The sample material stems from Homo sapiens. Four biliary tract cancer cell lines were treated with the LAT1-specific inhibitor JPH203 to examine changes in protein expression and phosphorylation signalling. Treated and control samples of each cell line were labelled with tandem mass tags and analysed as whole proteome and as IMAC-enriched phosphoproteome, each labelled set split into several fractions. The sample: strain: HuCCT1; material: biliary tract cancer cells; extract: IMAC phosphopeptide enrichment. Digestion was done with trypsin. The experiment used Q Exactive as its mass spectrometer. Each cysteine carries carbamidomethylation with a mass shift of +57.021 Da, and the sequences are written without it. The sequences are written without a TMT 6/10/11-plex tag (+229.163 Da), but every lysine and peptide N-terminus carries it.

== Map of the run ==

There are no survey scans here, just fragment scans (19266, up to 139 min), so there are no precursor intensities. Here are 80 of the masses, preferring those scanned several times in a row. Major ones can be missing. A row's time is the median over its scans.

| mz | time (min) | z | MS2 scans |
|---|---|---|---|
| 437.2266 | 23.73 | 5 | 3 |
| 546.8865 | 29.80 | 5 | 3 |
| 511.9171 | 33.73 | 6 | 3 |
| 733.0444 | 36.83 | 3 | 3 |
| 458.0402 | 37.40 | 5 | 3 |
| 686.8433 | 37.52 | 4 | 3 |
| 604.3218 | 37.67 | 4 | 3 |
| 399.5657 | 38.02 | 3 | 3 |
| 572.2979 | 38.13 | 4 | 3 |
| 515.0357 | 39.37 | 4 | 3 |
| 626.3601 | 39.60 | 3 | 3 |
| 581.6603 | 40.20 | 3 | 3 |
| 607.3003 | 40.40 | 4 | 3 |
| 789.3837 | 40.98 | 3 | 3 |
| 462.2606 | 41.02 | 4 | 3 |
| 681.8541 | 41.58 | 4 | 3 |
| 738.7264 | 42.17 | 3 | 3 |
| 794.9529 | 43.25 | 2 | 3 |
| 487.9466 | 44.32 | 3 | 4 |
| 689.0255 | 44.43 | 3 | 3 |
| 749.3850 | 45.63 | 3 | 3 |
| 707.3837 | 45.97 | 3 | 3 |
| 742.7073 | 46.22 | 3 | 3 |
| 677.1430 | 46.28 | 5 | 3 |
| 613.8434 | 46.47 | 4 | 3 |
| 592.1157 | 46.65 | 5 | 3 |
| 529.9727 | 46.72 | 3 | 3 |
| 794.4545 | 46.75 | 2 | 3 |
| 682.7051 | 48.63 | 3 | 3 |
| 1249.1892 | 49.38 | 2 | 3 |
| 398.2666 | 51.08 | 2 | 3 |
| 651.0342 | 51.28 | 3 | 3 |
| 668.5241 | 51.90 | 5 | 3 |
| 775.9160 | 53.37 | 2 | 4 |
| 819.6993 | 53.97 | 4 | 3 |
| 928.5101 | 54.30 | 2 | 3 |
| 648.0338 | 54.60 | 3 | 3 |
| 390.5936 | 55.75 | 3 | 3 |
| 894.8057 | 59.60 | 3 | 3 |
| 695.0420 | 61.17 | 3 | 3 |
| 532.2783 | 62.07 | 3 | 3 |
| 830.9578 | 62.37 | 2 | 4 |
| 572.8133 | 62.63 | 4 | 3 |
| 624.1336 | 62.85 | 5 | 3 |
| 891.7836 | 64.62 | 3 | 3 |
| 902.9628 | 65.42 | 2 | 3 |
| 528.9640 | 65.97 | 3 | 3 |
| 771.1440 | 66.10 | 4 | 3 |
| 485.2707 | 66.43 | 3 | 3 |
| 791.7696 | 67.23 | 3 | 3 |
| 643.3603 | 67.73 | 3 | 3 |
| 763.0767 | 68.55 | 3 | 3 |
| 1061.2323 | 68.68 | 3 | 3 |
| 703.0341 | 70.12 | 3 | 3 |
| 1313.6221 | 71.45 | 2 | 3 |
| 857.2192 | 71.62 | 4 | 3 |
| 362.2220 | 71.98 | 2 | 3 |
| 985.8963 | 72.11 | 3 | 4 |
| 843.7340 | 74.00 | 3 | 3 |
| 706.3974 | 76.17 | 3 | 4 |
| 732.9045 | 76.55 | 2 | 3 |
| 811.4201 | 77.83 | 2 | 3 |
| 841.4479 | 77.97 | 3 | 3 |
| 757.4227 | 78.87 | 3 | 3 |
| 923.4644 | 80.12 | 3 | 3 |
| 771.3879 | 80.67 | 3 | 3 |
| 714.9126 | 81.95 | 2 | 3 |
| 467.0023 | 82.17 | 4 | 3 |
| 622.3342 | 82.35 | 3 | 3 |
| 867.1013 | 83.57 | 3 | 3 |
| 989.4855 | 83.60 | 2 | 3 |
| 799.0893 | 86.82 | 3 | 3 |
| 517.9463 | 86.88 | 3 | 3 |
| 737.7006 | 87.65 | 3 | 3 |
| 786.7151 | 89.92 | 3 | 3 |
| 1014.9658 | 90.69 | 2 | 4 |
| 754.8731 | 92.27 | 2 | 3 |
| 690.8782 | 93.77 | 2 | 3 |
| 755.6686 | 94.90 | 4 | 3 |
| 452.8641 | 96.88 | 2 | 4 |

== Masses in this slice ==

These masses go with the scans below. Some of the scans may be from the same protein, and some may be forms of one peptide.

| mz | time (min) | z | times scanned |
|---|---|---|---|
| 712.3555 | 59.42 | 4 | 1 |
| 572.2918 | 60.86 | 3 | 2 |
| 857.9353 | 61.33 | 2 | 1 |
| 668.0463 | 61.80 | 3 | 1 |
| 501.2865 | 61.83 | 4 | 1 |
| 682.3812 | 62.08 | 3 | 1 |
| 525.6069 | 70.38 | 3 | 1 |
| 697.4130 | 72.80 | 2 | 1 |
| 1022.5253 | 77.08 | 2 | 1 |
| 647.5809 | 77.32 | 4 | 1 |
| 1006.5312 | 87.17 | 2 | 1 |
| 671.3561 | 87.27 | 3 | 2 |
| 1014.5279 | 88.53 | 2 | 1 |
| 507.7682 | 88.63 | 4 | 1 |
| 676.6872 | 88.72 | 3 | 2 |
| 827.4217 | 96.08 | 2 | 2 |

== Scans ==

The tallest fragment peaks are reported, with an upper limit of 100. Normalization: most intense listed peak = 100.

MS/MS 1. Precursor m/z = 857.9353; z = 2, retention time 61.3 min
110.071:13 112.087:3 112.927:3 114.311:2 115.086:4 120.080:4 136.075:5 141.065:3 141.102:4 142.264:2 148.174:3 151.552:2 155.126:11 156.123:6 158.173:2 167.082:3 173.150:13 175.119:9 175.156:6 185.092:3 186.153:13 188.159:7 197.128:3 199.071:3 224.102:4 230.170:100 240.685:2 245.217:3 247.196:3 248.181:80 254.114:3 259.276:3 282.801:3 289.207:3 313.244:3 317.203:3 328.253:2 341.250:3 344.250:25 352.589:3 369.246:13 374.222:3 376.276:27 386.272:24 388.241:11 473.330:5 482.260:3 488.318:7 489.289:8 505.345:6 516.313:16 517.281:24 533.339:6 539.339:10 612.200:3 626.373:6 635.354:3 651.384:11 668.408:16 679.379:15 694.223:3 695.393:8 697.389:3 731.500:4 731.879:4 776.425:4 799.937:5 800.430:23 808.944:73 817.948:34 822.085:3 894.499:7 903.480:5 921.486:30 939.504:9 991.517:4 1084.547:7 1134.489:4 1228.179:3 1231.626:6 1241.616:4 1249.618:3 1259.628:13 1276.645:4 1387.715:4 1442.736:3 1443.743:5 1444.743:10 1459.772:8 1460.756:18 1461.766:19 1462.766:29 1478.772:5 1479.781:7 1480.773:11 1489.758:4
Ion assignments: 376.28 = y1+ +K | 539.34 = y2+ +Y | 626.37 = y3+ +S | 386.27 = b1+ +R | 533.34 = b2+ +F | 695.39 = y4-H3PO4+ | 921.49 = y6-H3PO4+ | 1084.55 = y7-H3PO4+ | 1231.63 = y8-H3PO4+ | 516.31 = b2-NH3+ | 679.38 = b3-NH3+ | 776.43 = b4-NH3+ | 991.52 = b6-H3PO4+ | 1241.62 = b8-H3PO4+ | 505.35 = a2+ | 668.41 = a3+ | 808.94 = precursor-H3PO4++ | 112.09 = immonium R-NH3 | 120.08 = immonium F | 136.08 = immonium Y | 230.17 = tag ion
Top hit: RFYPES[+79.9663]SYK (confidence 0.98)
From: Occludin (OCLN, Q16625)

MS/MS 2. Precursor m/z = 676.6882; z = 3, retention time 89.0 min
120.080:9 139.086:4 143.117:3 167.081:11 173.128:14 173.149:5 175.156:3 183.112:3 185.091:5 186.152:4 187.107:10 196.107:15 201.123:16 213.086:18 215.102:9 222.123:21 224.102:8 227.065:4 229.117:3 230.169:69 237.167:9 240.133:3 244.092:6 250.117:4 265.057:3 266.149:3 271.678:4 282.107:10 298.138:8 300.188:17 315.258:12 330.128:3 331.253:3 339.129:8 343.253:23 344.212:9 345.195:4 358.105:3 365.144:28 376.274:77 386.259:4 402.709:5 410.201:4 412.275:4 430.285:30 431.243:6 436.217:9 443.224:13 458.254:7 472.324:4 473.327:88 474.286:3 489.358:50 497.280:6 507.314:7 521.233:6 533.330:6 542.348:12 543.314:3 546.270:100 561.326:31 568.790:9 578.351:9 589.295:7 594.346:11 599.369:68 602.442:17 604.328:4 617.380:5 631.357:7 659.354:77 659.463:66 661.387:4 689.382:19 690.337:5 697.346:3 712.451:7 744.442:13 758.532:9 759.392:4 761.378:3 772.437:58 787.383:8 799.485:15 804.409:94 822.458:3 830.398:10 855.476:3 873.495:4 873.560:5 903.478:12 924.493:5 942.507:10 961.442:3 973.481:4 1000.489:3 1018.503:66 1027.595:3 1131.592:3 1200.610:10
Ion assignments: 376.27 = y1+ +K | 473.33 = y2+ +P | 237.17 = y2++ | 697.35 = y4+ +GS[+79.9663] | 343.25 = b1+ +I | 430.29 = b2+ +S | 561.33 = b3+ +M | 689.38 = b4+ +Q | 804.41 = b5+ +D | 903.48 = b6+ +V | 1018.50 = b7+ +D | 1131.59 = b8+ +L | 542.35 = y3-H3PO4+ | 271.68 = y3-H3PO4++ | 599.37 = y4-H3PO4+ | 300.19 = y4-H3PO4++ | 712.45 = y5-H3PO4+ | 799.49 = y6-H3PO4+ | 1027.60 = y8-H3PO4+ | 412.28 = b2-H2O+ | 543.31 = b3-H2O+ | 787.38 = b5-NH3+ | 1000.49 = b7-H2O+ | 1200.61 = b9-H2O+ | 315.26 = a1+ | 533.33 = a3+ | 661.39 = a4+ | 173.13 = internal LS-CO | 183.11 = internal LS-H2O | 187.11 = internal DV-CO | 201.12 = internal LS | 215.10 = internal DV | 229.12 = internal DL | 244.09 = internal QD | 265.06 = internal S[+79.9663]P | 330.13 = internal DVD | 230.17 = tag ion
Top hit: ISMQDVDLSLGS[+79.9663]PK (confidence 0.99)
From: Neuroblast differentiation-associated protein AHNAK (AHNAK, Q09666)

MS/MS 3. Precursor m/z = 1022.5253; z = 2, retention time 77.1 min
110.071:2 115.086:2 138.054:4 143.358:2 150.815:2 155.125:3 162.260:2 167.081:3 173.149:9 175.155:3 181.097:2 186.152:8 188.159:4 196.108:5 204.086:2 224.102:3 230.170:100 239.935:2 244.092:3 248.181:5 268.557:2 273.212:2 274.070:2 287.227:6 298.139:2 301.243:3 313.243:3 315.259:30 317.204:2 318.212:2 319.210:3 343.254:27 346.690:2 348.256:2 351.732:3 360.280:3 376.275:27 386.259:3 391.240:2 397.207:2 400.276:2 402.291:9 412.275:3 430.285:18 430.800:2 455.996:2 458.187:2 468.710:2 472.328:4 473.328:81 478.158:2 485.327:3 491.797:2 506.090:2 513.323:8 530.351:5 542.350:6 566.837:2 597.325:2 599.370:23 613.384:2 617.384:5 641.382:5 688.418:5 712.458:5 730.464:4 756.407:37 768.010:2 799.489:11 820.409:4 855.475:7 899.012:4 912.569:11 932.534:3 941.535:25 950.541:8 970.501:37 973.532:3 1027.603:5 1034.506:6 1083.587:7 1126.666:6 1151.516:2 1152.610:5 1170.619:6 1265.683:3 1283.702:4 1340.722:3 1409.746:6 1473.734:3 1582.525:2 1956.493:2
Against scan 2, this peptide measures about 15.99 Da heavier. The peaks in common include that scan's b1+, b2+, y1+ and y2+. Shifted by that mass: scan 2's b5+ to 820.41, b7+ to 1034.51.
Ion assignments: 376.28 = y1+ +K | 473.33 = y2+ +P | 343.25 = b1+ +I | 430.29 = b2+ +S | 820.41 = b5+ +M[+15.9949]QD | 1034.51 = b7+ +VD | 542.35 = y3-H3PO4+ | 599.37 = y4-H3PO4+ | 712.46 = y5-H3PO4+ | 799.49 = y6-H3PO4+ | 912.57 = y7-H3PO4+ | 1027.60 = y8-H3PO4+ | 1126.67 = y9-H3PO4+ | 412.28 = b2-H2O+ | 513.32 = b3-CH4SO+ | 641.38 = b4-CH4SO+ | 756.41 = b5-CH4SO+ | 855.48 = b6-CH4SO+ | 970.50 = b7-CH4SO+ | 1083.59 = b8-CH4SO+ | 1170.62 = b9-CH4SO+ | 1283.70 = b10-CH4SO+ | 1340.72 = b11-CH4SO+ | 1473.73 = b12-H3PO4+ | 315.26 = a1+ | 402.29 = a2+ | 973.53 = precursor-H3PO4++ | 458.19 = internal QDVD | 478.16 = internal SM[+15.9949]QD | 230.17 = tag ion
Top hit: ISM[+15.9949]QDVDLSLGS[+79.9663]PK (confidence 0.50); alternatively ISM[+15.9949]QDVDLS[+79.9663]LGSPK (confidence 0.45)
Localization is not certain.
From: Neuroblast differentiation-associated protein AHNAK (AHNAK, Q09666)

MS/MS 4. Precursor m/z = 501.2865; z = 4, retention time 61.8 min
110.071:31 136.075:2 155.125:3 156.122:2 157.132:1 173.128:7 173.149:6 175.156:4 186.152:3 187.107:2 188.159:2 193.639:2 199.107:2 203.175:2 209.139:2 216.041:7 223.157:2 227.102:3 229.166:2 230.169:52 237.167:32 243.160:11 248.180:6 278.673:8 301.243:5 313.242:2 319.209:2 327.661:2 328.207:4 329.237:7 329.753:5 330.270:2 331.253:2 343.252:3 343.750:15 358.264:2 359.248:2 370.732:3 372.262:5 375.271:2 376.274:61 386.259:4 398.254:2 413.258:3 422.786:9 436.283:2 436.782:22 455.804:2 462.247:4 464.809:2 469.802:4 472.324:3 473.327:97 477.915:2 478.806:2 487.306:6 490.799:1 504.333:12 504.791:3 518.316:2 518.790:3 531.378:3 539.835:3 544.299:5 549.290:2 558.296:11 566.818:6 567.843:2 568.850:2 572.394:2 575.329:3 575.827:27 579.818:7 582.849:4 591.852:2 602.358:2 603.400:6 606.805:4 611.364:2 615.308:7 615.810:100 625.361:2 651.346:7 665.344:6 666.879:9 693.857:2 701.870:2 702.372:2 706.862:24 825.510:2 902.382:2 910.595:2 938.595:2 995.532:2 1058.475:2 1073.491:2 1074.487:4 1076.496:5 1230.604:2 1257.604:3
Ion assignments: 376.27 = y1+ +K | 473.33 = y2+ +P | 237.17 = y2++ | 572.39 = y3+ +V | 329.24 = b1+ +V | 343.75 = b2++ +K | 372.26 = b3++ +G | 436.78 = b4++ +E | 558.30 = b5++ +Y[+79.9663] | 1230.60 = b6+ +D | 615.81 = b6++ | 665.34 = b7++ +V | 358.26 = y1-H2O+ | 359.25 = y1-NH3+ | 549.29 = b5-H2O++ | 606.81 = b6-H2O++ | 706.86 = b8-H2O++ | 301.24 = a1+ | 136.08 = immonium Y | 216.04 = immonium Y(ph) | 230.17 = tag ion
Top hit: VKGEY[+79.9663]DVTVPK (confidence 0.85); alternatively VKGEYDVT[+79.9663]VPK (confidence 0.15)
Localization is not certain.
From: Neuroblast differentiation-associated protein AHNAK (AHNAK, Q09666)

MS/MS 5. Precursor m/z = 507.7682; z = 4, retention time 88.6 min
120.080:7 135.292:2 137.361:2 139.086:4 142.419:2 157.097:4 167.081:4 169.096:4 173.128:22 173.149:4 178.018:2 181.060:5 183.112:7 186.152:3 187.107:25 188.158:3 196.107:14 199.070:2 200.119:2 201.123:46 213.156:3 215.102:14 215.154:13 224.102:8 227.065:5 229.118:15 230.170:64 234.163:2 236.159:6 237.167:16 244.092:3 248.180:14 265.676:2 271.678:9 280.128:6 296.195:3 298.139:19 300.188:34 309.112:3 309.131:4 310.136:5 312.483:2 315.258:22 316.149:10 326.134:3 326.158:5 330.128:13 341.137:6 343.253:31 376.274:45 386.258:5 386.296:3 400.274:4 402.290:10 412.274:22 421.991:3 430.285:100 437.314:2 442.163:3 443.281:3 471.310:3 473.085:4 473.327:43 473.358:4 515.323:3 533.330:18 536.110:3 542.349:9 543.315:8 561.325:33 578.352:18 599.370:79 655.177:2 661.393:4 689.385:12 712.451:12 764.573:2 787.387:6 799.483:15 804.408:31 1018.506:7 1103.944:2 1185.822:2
The same neutral mass as scan 2, in a different charge state and at about the same time. Recurring here: scan 2's b2+, b3+, b4+, b5+, b7+, y1+, y2+ and y2++.
Ion assignments: 376.27 = y1+ +K | 473.33 = y2+ +P | 237.17 = y2++ | 343.25 = b1+ +I | 430.29 = b2+ +S | 561.33 = b3+ +M | 689.39 = b4+ +Q | 804.41 = b5+ +D | 1018.51 = b7+ +VD | 542.35 = y3-H3PO4+ | 271.68 = y3-H3PO4++ | 599.37 = y4-H3PO4+ | 300.19 = y4-H3PO4++ | 712.45 = y5-H3PO4+ | 799.48 = y6-H3PO4+ | 412.27 = b2-H2O+ | 543.32 = b3-H2O+ | 787.39 = b5-NH3+ | 315.26 = a1+ | 402.29 = a2+ | 533.33 = a3+ | 661.39 = a4+ | 173.13 = internal LS-CO | 183.11 = internal LS-H2O | 187.11 = internal DV-CO | 201.12 = internal LS | 215.10 = internal DV | 229.12 = internal DL | 244.09 = internal QD | 298.14 = internal DLS-H2O | 316.15 = internal DLS | 330.13 = internal DVD | 230.17 = tag ion
Top hit: ISMQDVDLSLGS[+79.9663]PK (confidence 0.99)
From: Neuroblast differentiation-associated protein AHNAK (AHNAK, Q09666)

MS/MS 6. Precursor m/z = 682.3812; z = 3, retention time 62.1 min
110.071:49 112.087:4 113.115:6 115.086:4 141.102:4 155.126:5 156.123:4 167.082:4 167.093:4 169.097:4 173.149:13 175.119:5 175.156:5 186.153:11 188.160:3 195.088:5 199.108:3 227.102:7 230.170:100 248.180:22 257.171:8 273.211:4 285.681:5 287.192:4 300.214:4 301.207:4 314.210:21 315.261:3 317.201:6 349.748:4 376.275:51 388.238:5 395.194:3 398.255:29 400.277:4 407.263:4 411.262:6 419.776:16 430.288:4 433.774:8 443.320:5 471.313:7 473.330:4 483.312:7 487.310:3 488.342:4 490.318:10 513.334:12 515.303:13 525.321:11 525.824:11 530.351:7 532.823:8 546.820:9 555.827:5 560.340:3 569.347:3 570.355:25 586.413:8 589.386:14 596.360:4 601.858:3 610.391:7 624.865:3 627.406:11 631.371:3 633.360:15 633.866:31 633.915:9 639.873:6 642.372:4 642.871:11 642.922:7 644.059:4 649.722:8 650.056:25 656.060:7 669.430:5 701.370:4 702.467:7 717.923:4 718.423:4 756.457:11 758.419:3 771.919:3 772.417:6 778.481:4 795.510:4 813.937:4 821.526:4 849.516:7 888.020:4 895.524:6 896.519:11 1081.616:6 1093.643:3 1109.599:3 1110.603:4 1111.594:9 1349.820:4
Ion assignments: 376.28 = y1+ +K | 513.33 = y2+ +H | 257.17 = y2++ | 570.36 = y3+ +G | 285.68 = y3++ | 669.43 = y4+ +V | 756.46 = y5+ +S | 1081.62 = y8+ +PEV | 301.21 = b1+ +A | 471.31 = b3+ +GL | 627.41 = b4+ +R | 314.21 = b4++ | 610.39 = b4-NH3+ | 795.51 = b6-H3PO4+ | 398.26 = b6-H3PO4++ | 433.77 = b7-H3PO4++ | 546.82 = b9-H3PO4++ | 596.36 = b10-H3PO4++ | 639.87 = b11-H3PO4++ | 717.92 = b13-H3PO4++ | 273.21 = a1+ | 443.32 = a3+ | 649.72 = precursor-H3PO4+++ | 110.07 = immonium H | 112.09 = immonium R-NH3 | 230.17 = tag ion | 718.42 = b13-H3PO4++ isotope
Top hit: AGLRVS[+79.9663]APEVSVGHK (confidence 0.99)
From: Neuroblast differentiation-associated protein AHNAK (AHNAK, Q09666)

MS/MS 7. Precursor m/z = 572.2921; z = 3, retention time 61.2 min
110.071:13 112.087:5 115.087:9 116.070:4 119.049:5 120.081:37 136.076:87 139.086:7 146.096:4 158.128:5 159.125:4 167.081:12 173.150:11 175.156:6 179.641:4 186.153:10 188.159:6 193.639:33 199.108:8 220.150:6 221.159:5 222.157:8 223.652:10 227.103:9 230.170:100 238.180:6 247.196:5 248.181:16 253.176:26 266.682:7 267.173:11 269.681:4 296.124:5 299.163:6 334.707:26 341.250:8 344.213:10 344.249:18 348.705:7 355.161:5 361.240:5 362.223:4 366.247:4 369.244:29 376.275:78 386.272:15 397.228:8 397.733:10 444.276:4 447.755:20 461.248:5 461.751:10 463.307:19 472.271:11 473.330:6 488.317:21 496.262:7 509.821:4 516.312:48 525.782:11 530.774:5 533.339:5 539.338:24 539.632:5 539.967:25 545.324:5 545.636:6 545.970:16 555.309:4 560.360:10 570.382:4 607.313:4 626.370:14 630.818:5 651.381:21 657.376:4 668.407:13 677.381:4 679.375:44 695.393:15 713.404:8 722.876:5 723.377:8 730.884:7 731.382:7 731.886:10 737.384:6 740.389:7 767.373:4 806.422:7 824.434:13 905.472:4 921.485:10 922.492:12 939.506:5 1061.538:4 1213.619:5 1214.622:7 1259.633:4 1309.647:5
Same neutral mass as scan 1, at another charge and at about the same time. Recurring here: that scan's b1+, b2+, y1+, y2+ and y3+.
Ion assignments: 376.28 = y1+ +K | 539.34 = y2+ +Y | 626.37 = y3+ +S | 386.27 = b1+ +R | 193.64 = b1++ | 533.34 = b2+ +F | 267.17 = b2++ | 348.71 = b3++ +Y | 397.23 = b4++ +P | 922.49 = b5+ +E | 461.75 = b5++ | 695.39 = y4-H3PO4+ | 824.43 = y5-H3PO4+ | 921.49 = y6-H3PO4+ | 461.25 = y6-H3PO4++ | 516.31 = b2-NH3+ | 679.38 = b3-NH3+ | 905.47 = b5-NH3+ | 496.26 = b6-H3PO4++ | 668.41 = a3+ | 539.63 = precursor-H3PO4+++ | 199.11 = internal PE-CO | 227.10 = internal PE | 112.09 = immonium R-NH3 | 120.08 = immonium F | 136.08 = immonium Y | 230.17 = tag ion
Top hit: RFYPES[+79.9663]SYK (confidence 0.99)
From: Occludin (OCLN, Q16625)

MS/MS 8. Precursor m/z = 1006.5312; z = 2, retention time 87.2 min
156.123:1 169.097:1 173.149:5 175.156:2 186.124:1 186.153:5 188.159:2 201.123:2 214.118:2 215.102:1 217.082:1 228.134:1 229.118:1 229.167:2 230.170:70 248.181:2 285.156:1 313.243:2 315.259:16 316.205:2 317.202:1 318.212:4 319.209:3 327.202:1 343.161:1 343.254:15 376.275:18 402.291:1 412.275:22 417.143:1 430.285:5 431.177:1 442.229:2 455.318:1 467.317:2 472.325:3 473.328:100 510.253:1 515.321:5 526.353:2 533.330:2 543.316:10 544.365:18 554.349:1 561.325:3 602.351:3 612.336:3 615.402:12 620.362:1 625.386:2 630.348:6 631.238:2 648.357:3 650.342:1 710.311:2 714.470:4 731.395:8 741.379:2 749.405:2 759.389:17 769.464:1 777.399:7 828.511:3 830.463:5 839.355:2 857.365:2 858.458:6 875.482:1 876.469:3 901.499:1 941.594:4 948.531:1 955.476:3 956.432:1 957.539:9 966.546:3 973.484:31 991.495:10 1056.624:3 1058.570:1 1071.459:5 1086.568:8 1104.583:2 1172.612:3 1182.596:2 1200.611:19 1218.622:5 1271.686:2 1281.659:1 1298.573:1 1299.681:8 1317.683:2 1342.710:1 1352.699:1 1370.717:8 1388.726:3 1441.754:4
Ion assignments: 376.28 = y1+ +K | 473.33 = y2+ +P | 544.37 = y3+ +A | 615.40 = y4+ +A | 714.47 = y5+ +V | 828.51 = y6+ +N | 941.59 = y7+ +L | 1056.62 = y8+ +D | 343.25 = b1+ +I | 510.25 = b2+ +S[+79.9663] | 857.37 = b5+ +MSE | 956.43 = b6+ +V | 1071.46 = b7+ +D | 455.32 = y2-H2O+ | 526.35 = y3-H2O+ | 412.28 = b2-H3PO4+ | 543.32 = b3-H3PO4+ | 630.35 = b4-H3PO4+ | 710.31 = b4-H2O+ | 759.39 = b5-H3PO4+ | 839.36 = b5-H2O+ | 858.46 = b6-H3PO4+ | 973.48 = b7-H3PO4+ | 1086.57 = b8-H3PO4+ | 1200.61 = b9-H3PO4+ | 1299.68 = b10-H3PO4+ | 1370.72 = b11-H3PO4+ | 1441.75 = b12-H3PO4+ | 315.26 = a1+ | 957.54 = precursor-H3PO4++ | 169.10 = internal AP | 186.12 = internal NV-CO | 201.12 = internal EV-CO | 214.12 = internal NV | 215.10 = internal VD | 217.08 = internal SE | 228.13 = internal LN | 229.12 = internal EV | 285.16 = internal NVA | 327.20 = internal LNV | 343.16 = internal DLN | 431.18 = internal SEVD | 442.23 = internal VDLN | 230.17 = tag ion
Top hit: IS[+79.9663]MSEVDLNVAAPK (confidence 0.60); alternatively ISMS[+79.9663]EVDLNVAAPK (confidence 0.35)
Localization is not certain.
From: Neuroblast differentiation-associated protein AHNAK (AHNAK, Q09666)

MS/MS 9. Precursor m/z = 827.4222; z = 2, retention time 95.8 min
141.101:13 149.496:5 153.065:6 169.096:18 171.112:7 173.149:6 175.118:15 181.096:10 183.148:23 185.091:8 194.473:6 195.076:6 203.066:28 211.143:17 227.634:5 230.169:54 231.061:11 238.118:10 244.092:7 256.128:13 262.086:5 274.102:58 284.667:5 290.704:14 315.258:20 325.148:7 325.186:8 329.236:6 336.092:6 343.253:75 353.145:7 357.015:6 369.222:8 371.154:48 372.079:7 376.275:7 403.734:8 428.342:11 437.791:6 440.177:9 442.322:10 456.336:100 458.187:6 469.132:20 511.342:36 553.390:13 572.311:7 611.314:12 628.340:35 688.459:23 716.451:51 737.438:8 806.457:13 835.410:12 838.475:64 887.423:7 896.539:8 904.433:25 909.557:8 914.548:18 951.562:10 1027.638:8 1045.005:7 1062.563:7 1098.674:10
Ion assignments: 372.08 = y3+ +AS[+79.9663]D | 469.13 = y4+ +P | 343.25 = b1+ +L | 456.34 = b2+ +L | 553.39 = b3+ +P | 716.45 = b4+ +Y | 914.55 = b6+ +PT | 1027.64 = b7+ +L | 1098.67 = b8+ +A | 203.07 = y2-H3PO4+ | 274.10 = y3-H3PO4+ | 371.15 = y4-H3PO4+ | 458.19 = y5-H3PO4+ | 896.54 = b6-H2O+ | 315.26 = a1+ | 428.34 = a2+ | 688.46 = a4+ | 141.10 = internal PA-CO | 169.10 = internal PA | 183.15 = internal LP-CO | 185.09 = internal SP | 211.14 = internal LP | 238.12 = internal ASP-H2O | 256.13 = internal ASP | 336.09 = internal PAS[+79.9663] | 230.17 = tag ion
Top hit: LLPYPTLASPAS[+79.9663]D (confidence 0.95)
From: TCF3 fusion partner (TFPT, P0C1Z6)

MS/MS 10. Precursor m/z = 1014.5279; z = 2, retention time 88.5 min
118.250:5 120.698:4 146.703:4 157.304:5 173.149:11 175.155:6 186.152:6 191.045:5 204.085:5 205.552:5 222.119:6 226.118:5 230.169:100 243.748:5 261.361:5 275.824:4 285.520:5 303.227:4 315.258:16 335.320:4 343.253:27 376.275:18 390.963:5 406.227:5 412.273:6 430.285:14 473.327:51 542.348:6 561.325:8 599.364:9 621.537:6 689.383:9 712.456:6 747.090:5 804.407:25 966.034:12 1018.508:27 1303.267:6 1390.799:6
Same neutral mass as scan 2, at another charge and at about the same time. Recurring here: that scan's b1+, b2+, b3+, b4+, b5+, b7+, y1+ and y2+.
Ion assignments: 376.28 = y1+ +K | 473.33 = y2+ +P | 343.25 = b1+ +I | 430.29 = b2+ +S | 561.33 = b3+ +M | 689.38 = b4+ +Q | 804.41 = b5+ +D | 1018.51 = b7+ +VD | 542.35 = y3-H3PO4+ | 599.36 = y4-H3PO4+ | 712.46 = y5-H3PO4+ | 412.27 = b2-H2O+ | 315.26 = a1+ | 230.17 = tag ion
Top hit: ISMQDVDLSLGS[+79.9663]PK (confidence 0.99)
From: Neuroblast differentiation-associated protein AHNAK (AHNAK, Q09666)

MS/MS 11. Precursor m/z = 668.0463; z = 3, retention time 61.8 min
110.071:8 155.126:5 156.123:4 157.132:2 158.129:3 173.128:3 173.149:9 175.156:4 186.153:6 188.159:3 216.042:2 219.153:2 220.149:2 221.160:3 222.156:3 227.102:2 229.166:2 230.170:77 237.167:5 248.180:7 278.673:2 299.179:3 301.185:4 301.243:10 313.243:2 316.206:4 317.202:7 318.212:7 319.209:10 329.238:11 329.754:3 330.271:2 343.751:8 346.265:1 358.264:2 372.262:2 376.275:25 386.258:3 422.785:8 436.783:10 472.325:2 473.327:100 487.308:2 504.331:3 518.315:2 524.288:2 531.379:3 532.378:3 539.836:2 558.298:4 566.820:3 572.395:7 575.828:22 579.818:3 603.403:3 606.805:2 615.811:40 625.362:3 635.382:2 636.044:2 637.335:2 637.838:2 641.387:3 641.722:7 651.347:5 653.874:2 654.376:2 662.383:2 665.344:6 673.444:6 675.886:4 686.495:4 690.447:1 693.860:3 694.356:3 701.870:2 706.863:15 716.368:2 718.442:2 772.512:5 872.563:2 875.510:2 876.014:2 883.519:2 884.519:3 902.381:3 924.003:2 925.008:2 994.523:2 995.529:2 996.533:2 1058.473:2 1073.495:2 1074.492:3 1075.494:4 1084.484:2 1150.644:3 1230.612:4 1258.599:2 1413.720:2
Same neutral mass as scan 4, at another charge and at about the same time. Shared peaks include scan 4's b5++, b6+, b6++, b7++, y1+, y2+, y2++ and y3+.
Ion assignments: 376.28 = y1+ +K | 473.33 = y2+ +P | 237.17 = y2++ | 572.40 = y3+ +V | 673.44 = y4+ +T | 772.51 = y5+ +V | 329.24 = b1+ +V | 686.50 = b2+ +K | 343.75 = b2++ | 372.26 = b3++ +G | 872.56 = b4+ +E | 436.78 = b4++ | 558.30 = b5++ +Y[+79.9663] | 1230.61 = b6+ +D | 615.81 = b6++ | 665.34 = b7++ +V | 358.26 = y1-H2O+ | 606.81 = b6-H2O++ | 706.86 = b8-H2O++ | 301.24 = a1+ | 635.38 = precursor-H3PO4+++ | 216.04 = immonium Y(ph) | 230.17 = tag ion
Top hit: VKGEY[+79.9663]DVTVPK (confidence 0.99)
From: Neuroblast differentiation-associated protein AHNAK (AHNAK, Q09666)

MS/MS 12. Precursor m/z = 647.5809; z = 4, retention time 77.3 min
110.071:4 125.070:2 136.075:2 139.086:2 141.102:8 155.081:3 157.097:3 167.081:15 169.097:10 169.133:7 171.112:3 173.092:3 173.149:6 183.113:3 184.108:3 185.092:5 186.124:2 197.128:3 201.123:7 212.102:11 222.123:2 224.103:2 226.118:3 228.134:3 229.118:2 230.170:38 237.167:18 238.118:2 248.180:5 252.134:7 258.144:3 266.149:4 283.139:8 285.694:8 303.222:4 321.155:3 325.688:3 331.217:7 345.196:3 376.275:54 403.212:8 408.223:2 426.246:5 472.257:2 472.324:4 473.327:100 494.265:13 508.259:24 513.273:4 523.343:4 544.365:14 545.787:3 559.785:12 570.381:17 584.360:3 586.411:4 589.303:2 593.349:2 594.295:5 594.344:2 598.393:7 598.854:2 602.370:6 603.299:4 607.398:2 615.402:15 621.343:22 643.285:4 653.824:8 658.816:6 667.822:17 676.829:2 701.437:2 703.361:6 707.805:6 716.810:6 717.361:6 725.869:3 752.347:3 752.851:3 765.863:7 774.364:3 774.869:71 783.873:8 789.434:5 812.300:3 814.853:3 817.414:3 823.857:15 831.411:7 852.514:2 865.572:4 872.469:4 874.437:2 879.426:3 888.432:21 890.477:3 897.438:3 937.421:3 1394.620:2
Ion assignments: 376.28 = y1+ +K | 473.33 = y2+ +P | 237.17 = y2++ | 544.37 = y3+ +A | 615.40 = y4+ +A | 331.22 = b1+ +T | 403.21 = b5++ | 716.81 = b10++ | 823.86 = b12++ +VD | 937.42 = b14++ +LN | 494.27 = b7-H3PO4++ | 559.79 = b8-H3PO4++ | 603.30 = b9-H3PO4++ | 643.29 = b9-H2O++ | 667.82 = b10-H3PO4++ | 707.81 = b10-H2O++ | 717.36 = b11-H3PO4++ | 774.87 = b12-H3PO4++ | 814.85 = b12-H2O++ | 831.41 = b13-H3PO4++ | 888.43 = b14-H3PO4++ | 303.22 = a1+ | 141.10 = internal AP-CO | 169.10 = internal AP | 171.11 = internal VA | 201.12 = internal EV-CO | 228.13 = internal LN | 229.12 = internal EV | 230.17 = tag ion
Top hit: TGTCRIS[+79.9663]MSEVDLNVAAPK (confidence 0.98)
From: Neuroblast differentiation-associated protein AHNAK (AHNAK, Q09666)

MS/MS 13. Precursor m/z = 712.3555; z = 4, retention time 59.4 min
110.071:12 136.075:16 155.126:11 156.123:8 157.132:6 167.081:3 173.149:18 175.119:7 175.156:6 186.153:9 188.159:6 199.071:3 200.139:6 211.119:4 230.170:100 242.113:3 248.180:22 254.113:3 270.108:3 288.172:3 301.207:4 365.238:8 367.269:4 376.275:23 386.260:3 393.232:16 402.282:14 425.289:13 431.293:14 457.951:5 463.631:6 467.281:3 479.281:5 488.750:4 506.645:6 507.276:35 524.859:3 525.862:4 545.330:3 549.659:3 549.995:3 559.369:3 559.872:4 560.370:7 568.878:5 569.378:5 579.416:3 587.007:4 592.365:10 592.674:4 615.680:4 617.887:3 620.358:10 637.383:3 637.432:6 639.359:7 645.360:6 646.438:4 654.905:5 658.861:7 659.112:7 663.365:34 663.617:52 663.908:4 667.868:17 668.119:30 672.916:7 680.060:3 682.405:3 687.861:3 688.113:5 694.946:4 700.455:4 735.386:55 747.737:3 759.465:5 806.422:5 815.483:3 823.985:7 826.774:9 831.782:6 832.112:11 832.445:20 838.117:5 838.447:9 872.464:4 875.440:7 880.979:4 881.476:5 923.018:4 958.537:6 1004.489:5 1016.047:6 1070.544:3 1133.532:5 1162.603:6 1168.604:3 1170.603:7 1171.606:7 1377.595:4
Ion assignments: 376.28 = y1+ +K | 367.27 = y2++ +K | 402.28 = y4+++ +NK | 457.95 = y5+++ +S[+79.9663] | 393.23 = b1+ +Y | 507.28 = b2+ +N | 620.36 = b3+ +L | 735.39 = b4+ +D | 806.42 = b5+ +A | 637.43 = y5-H3PO4++ | 694.95 = y6-H3PO4++ | 759.47 = y7-H3PO4++ | 823.99 = y8-H3PO4++ | 875.44 = b6-H3PO4+ | 1004.49 = b7-H3PO4+ | 1133.53 = b8-H3PO4+ | 1377.60 = b10-H3PO4+ | 365.24 = a1+ | 479.28 = a2+ | 592.37 = a3+ | 687.86 = precursor-H3PO4++++ | 136.08 = immonium Y | 230.17 = tag ion | 688.11 = precursor-H3PO4++++ isotope
Top hit: YNLDAS[+79.9663]EEEDS[+79.9663]NKKK (confidence 0.99)
From: Zinc finger Ran-binding domain-containing protein 2 (ZRANB2, O95218)

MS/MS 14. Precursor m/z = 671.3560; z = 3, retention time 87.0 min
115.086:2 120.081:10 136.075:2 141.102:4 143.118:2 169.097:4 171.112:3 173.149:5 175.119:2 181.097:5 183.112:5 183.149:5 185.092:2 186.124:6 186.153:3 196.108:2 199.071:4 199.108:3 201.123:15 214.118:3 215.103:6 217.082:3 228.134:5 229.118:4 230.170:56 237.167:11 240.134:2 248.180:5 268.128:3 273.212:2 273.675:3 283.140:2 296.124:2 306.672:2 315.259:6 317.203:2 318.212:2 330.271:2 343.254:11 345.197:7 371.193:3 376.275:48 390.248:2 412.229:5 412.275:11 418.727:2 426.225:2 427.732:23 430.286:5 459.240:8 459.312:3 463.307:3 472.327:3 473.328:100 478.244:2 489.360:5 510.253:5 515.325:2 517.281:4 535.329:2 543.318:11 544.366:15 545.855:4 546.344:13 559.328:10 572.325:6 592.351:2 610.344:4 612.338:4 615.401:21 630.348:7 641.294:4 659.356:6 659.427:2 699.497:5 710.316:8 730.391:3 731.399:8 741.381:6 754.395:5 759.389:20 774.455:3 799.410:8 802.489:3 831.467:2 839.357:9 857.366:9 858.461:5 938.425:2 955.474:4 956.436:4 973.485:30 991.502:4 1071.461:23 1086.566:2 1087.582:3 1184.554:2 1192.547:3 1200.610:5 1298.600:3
Relative to scan 12, the neutral mass is about 575.25 Da lighter. Shared peaks include that scan's y1+, y2+, y2++, y3+ and y4+.
Ion assignments: 376.28 = y1+ +K | 473.33 = y2+ +P | 237.17 = y2++ | 544.37 = y3+ +A | 615.40 = y4+ +A | 343.25 = b1+ +I | 510.25 = b2+ +S[+79.9663] | 641.29 = b3+ +M | 857.37 = b5+ +SE | 956.44 = b6+ +V | 1071.46 = b7+ +D | 1184.55 = b8+ +L | 1298.60 = b9+ +N | 412.28 = b2-H3PO4+ | 543.32 = b3-H3PO4+ | 630.35 = b4-H3PO4+ | 710.32 = b4-H2O+ | 759.39 = b5-H3PO4+ | 839.36 = b5-H2O+ | 858.46 = b6-H3PO4+ | 938.43 = b6-H2O+ | 973.49 = b7-H3PO4+ | 1086.57 = b8-H3PO4+ | 1200.61 = b9-H3PO4+ | 315.26 = a1+ | 141.10 = internal AP-CO | 143.12 = internal VA-CO | 169.10 = internal AP | 171.11 = internal VA | 186.12 = internal NV-CO | 199.07 = internal SE-H2O | 201.12 = internal EV-CO | 214.12 = internal NV | 215.10 = internal VD | 217.08 = internal SE | 228.13 = internal LN | 229.12 = internal EV | 240.13 = internal AAP | 230.17 = tag ion
Top hit: IS[+79.9663]MSEVDLNVAAPK (confidence 0.99)
From: Neuroblast differentiation-associated protein AHNAK (AHNAK, Q09666)

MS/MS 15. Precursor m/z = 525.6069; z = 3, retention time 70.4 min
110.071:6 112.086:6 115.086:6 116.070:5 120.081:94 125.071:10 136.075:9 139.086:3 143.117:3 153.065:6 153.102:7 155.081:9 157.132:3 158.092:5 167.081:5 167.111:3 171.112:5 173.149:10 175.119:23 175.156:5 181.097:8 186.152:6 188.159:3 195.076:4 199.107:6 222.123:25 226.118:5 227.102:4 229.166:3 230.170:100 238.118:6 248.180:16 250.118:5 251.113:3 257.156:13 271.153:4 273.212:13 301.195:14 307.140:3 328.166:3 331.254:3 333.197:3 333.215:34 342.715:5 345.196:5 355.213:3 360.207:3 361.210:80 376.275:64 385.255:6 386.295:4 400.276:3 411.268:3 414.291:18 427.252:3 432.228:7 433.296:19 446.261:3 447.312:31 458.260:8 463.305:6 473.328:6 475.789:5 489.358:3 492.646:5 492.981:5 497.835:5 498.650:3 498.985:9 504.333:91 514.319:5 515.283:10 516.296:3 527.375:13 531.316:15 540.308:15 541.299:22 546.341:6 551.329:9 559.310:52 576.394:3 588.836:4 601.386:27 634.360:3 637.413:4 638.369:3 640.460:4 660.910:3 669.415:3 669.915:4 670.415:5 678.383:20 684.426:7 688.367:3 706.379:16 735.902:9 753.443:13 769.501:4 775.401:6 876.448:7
Ion assignments: 376.28 = y1+ +K | 447.31 = y2+ +A | 504.33 = y3+ +G | 601.39 = y4+ +P | 301.20 = y4++ | 361.21 = b1+ +M | 458.26 = b2+ +P | 559.31 = b3+ +T | 706.38 = b4+ +F | 684.43 = y5-H3PO4+ | 342.72 = y5-H3PO4++ | 541.30 = b3-H2O+ | 688.37 = b4-H2O+ | 775.40 = b5-H2O+ | 876.45 = b6-H3PO4+ | 333.22 = a1+ | 531.32 = a3+ | 678.38 = a4+ | 155.08 = internal PG | 171.11 = internal PT-CO | 181.10 = internal PT-H2O | 199.11 = internal PT | 226.12 = internal PGA | 120.08 = immonium F | 230.17 = tag ion
Top hit: MPTFST[+79.9663]PGAK (confidence 0.90); alternatively MPTFS[+79.9663]TPGAK (confidence 0.10)
Localization is not certain.
From: Neuroblast differentiation-associated protein AHNAK (AHNAK, Q09666)

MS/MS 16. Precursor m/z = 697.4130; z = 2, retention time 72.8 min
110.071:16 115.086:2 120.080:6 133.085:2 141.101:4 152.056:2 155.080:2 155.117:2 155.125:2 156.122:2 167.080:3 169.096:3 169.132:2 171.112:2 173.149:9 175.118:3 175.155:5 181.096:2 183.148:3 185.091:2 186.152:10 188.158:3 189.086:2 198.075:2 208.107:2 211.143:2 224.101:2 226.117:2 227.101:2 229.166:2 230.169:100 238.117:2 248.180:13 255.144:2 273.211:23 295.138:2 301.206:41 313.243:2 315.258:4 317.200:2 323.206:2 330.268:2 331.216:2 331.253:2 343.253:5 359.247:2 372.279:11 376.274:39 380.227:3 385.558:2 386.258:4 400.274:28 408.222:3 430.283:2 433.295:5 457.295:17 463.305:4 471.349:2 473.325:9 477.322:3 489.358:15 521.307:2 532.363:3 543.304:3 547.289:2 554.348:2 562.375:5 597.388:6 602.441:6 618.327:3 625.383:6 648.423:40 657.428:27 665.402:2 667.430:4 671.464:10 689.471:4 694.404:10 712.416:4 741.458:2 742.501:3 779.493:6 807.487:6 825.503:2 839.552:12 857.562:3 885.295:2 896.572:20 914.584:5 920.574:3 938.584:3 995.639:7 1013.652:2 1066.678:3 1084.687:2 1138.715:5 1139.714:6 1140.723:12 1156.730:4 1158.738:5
Ion assignments: 376.27 = y1+ +K | 489.36 = y2+ +L | 602.44 = y3+ +I | 301.21 = b1+ +A | 400.27 = b2+ +V | 457.30 = b3+ +G | 554.35 = b4+ +P | 625.38 = b5+ +A | 359.25 = y1-NH3+ | 471.35 = y2-H2O+ | 671.46 = y4-H3PO4+ | 742.50 = y5-H3PO4+ | 839.55 = y6-H3PO4+ | 896.57 = y7-H3PO4+ | 995.64 = y8-H3PO4+ | 694.40 = b6-H3PO4+ | 807.49 = b7-H3PO4+ | 920.57 = b8-H3PO4+ | 273.21 = a1+ | 372.28 = a2+ | 597.39 = a5+ | 648.42 = precursor-H3PO4++ | 141.10 = internal PA-CO | 155.08 = internal GP | 169.10 = internal PA | 226.12 = internal GPA | 230.17 = tag ion
Top hit: AVGPAS[+79.9663]ILK (confidence 0.99)
From: Zinc finger Ran-binding domain-containing protein 2 (ZRANB2, O95218)

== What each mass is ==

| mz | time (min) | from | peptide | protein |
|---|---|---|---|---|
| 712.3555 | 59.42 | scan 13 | YNLDAS[+79.9663]EEEDS[+79.9663]NKKK | ZRANB2 |
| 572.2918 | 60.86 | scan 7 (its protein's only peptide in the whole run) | RFYPES[+79.9663]SYK | OCLN (rests on one peptide) |
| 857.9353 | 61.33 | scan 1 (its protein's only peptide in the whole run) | RFYPES[+79.9663]SYK | OCLN (rests on one peptide) |
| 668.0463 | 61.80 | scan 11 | VKGEY[+79.9663]DVTVPK | AHNAK |
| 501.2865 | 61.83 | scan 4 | VKGEY[+79.9663]DVTVPK (site uncertain) | AHNAK |
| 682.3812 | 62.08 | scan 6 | AGLRVS[+79.9663]APEVSVGHK | AHNAK |
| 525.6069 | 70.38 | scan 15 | MPTFST[+79.9663]PGAK (site uncertain) | AHNAK |
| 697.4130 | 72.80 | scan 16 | AVGPAS[+79.9663]ILK | ZRANB2 |
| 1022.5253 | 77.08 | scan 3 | ISM[+15.9949]QDVDLSLGS[+79.9663]PK (site uncertain) | AHNAK |
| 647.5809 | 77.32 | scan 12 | TGTCRIS[+79.9663]MSEVDLNVAAPK | AHNAK |
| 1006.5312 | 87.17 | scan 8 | IS[+79.9663]MSEVDLNVAAPK (site uncertain) | AHNAK |
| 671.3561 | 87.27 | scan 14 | IS[+79.9663]MSEVDLNVAAPK | AHNAK |
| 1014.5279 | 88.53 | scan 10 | ISMQDVDLSLGS[+79.9663]PK | AHNAK |
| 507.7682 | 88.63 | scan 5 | ISMQDVDLSLGS[+79.9663]PK | AHNAK |
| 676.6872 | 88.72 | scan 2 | ISMQDVDLSLGS[+79.9663]PK | AHNAK |
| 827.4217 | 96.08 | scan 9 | LLPYPTLASPAS[+79.9663]D | TFPT |

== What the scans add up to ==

- Scans 2, 3, 4, 5, 6, 8, 10, 11, 12, 14 and 15: 6 peptides of Neuroblast differentiation-associated protein AHNAK (AHNAK, Q09666). These scans cover residues 327-341, 500-513, 564-582, 633-642 and 711-721 of its 5890 residues.
- Scans 13 and 16: 2 peptides of Zinc finger Ran-binding domain-containing protein 2 (ZRANB2, O95218). These scans cover residues 138-146 and 183-197 of its 330 residues.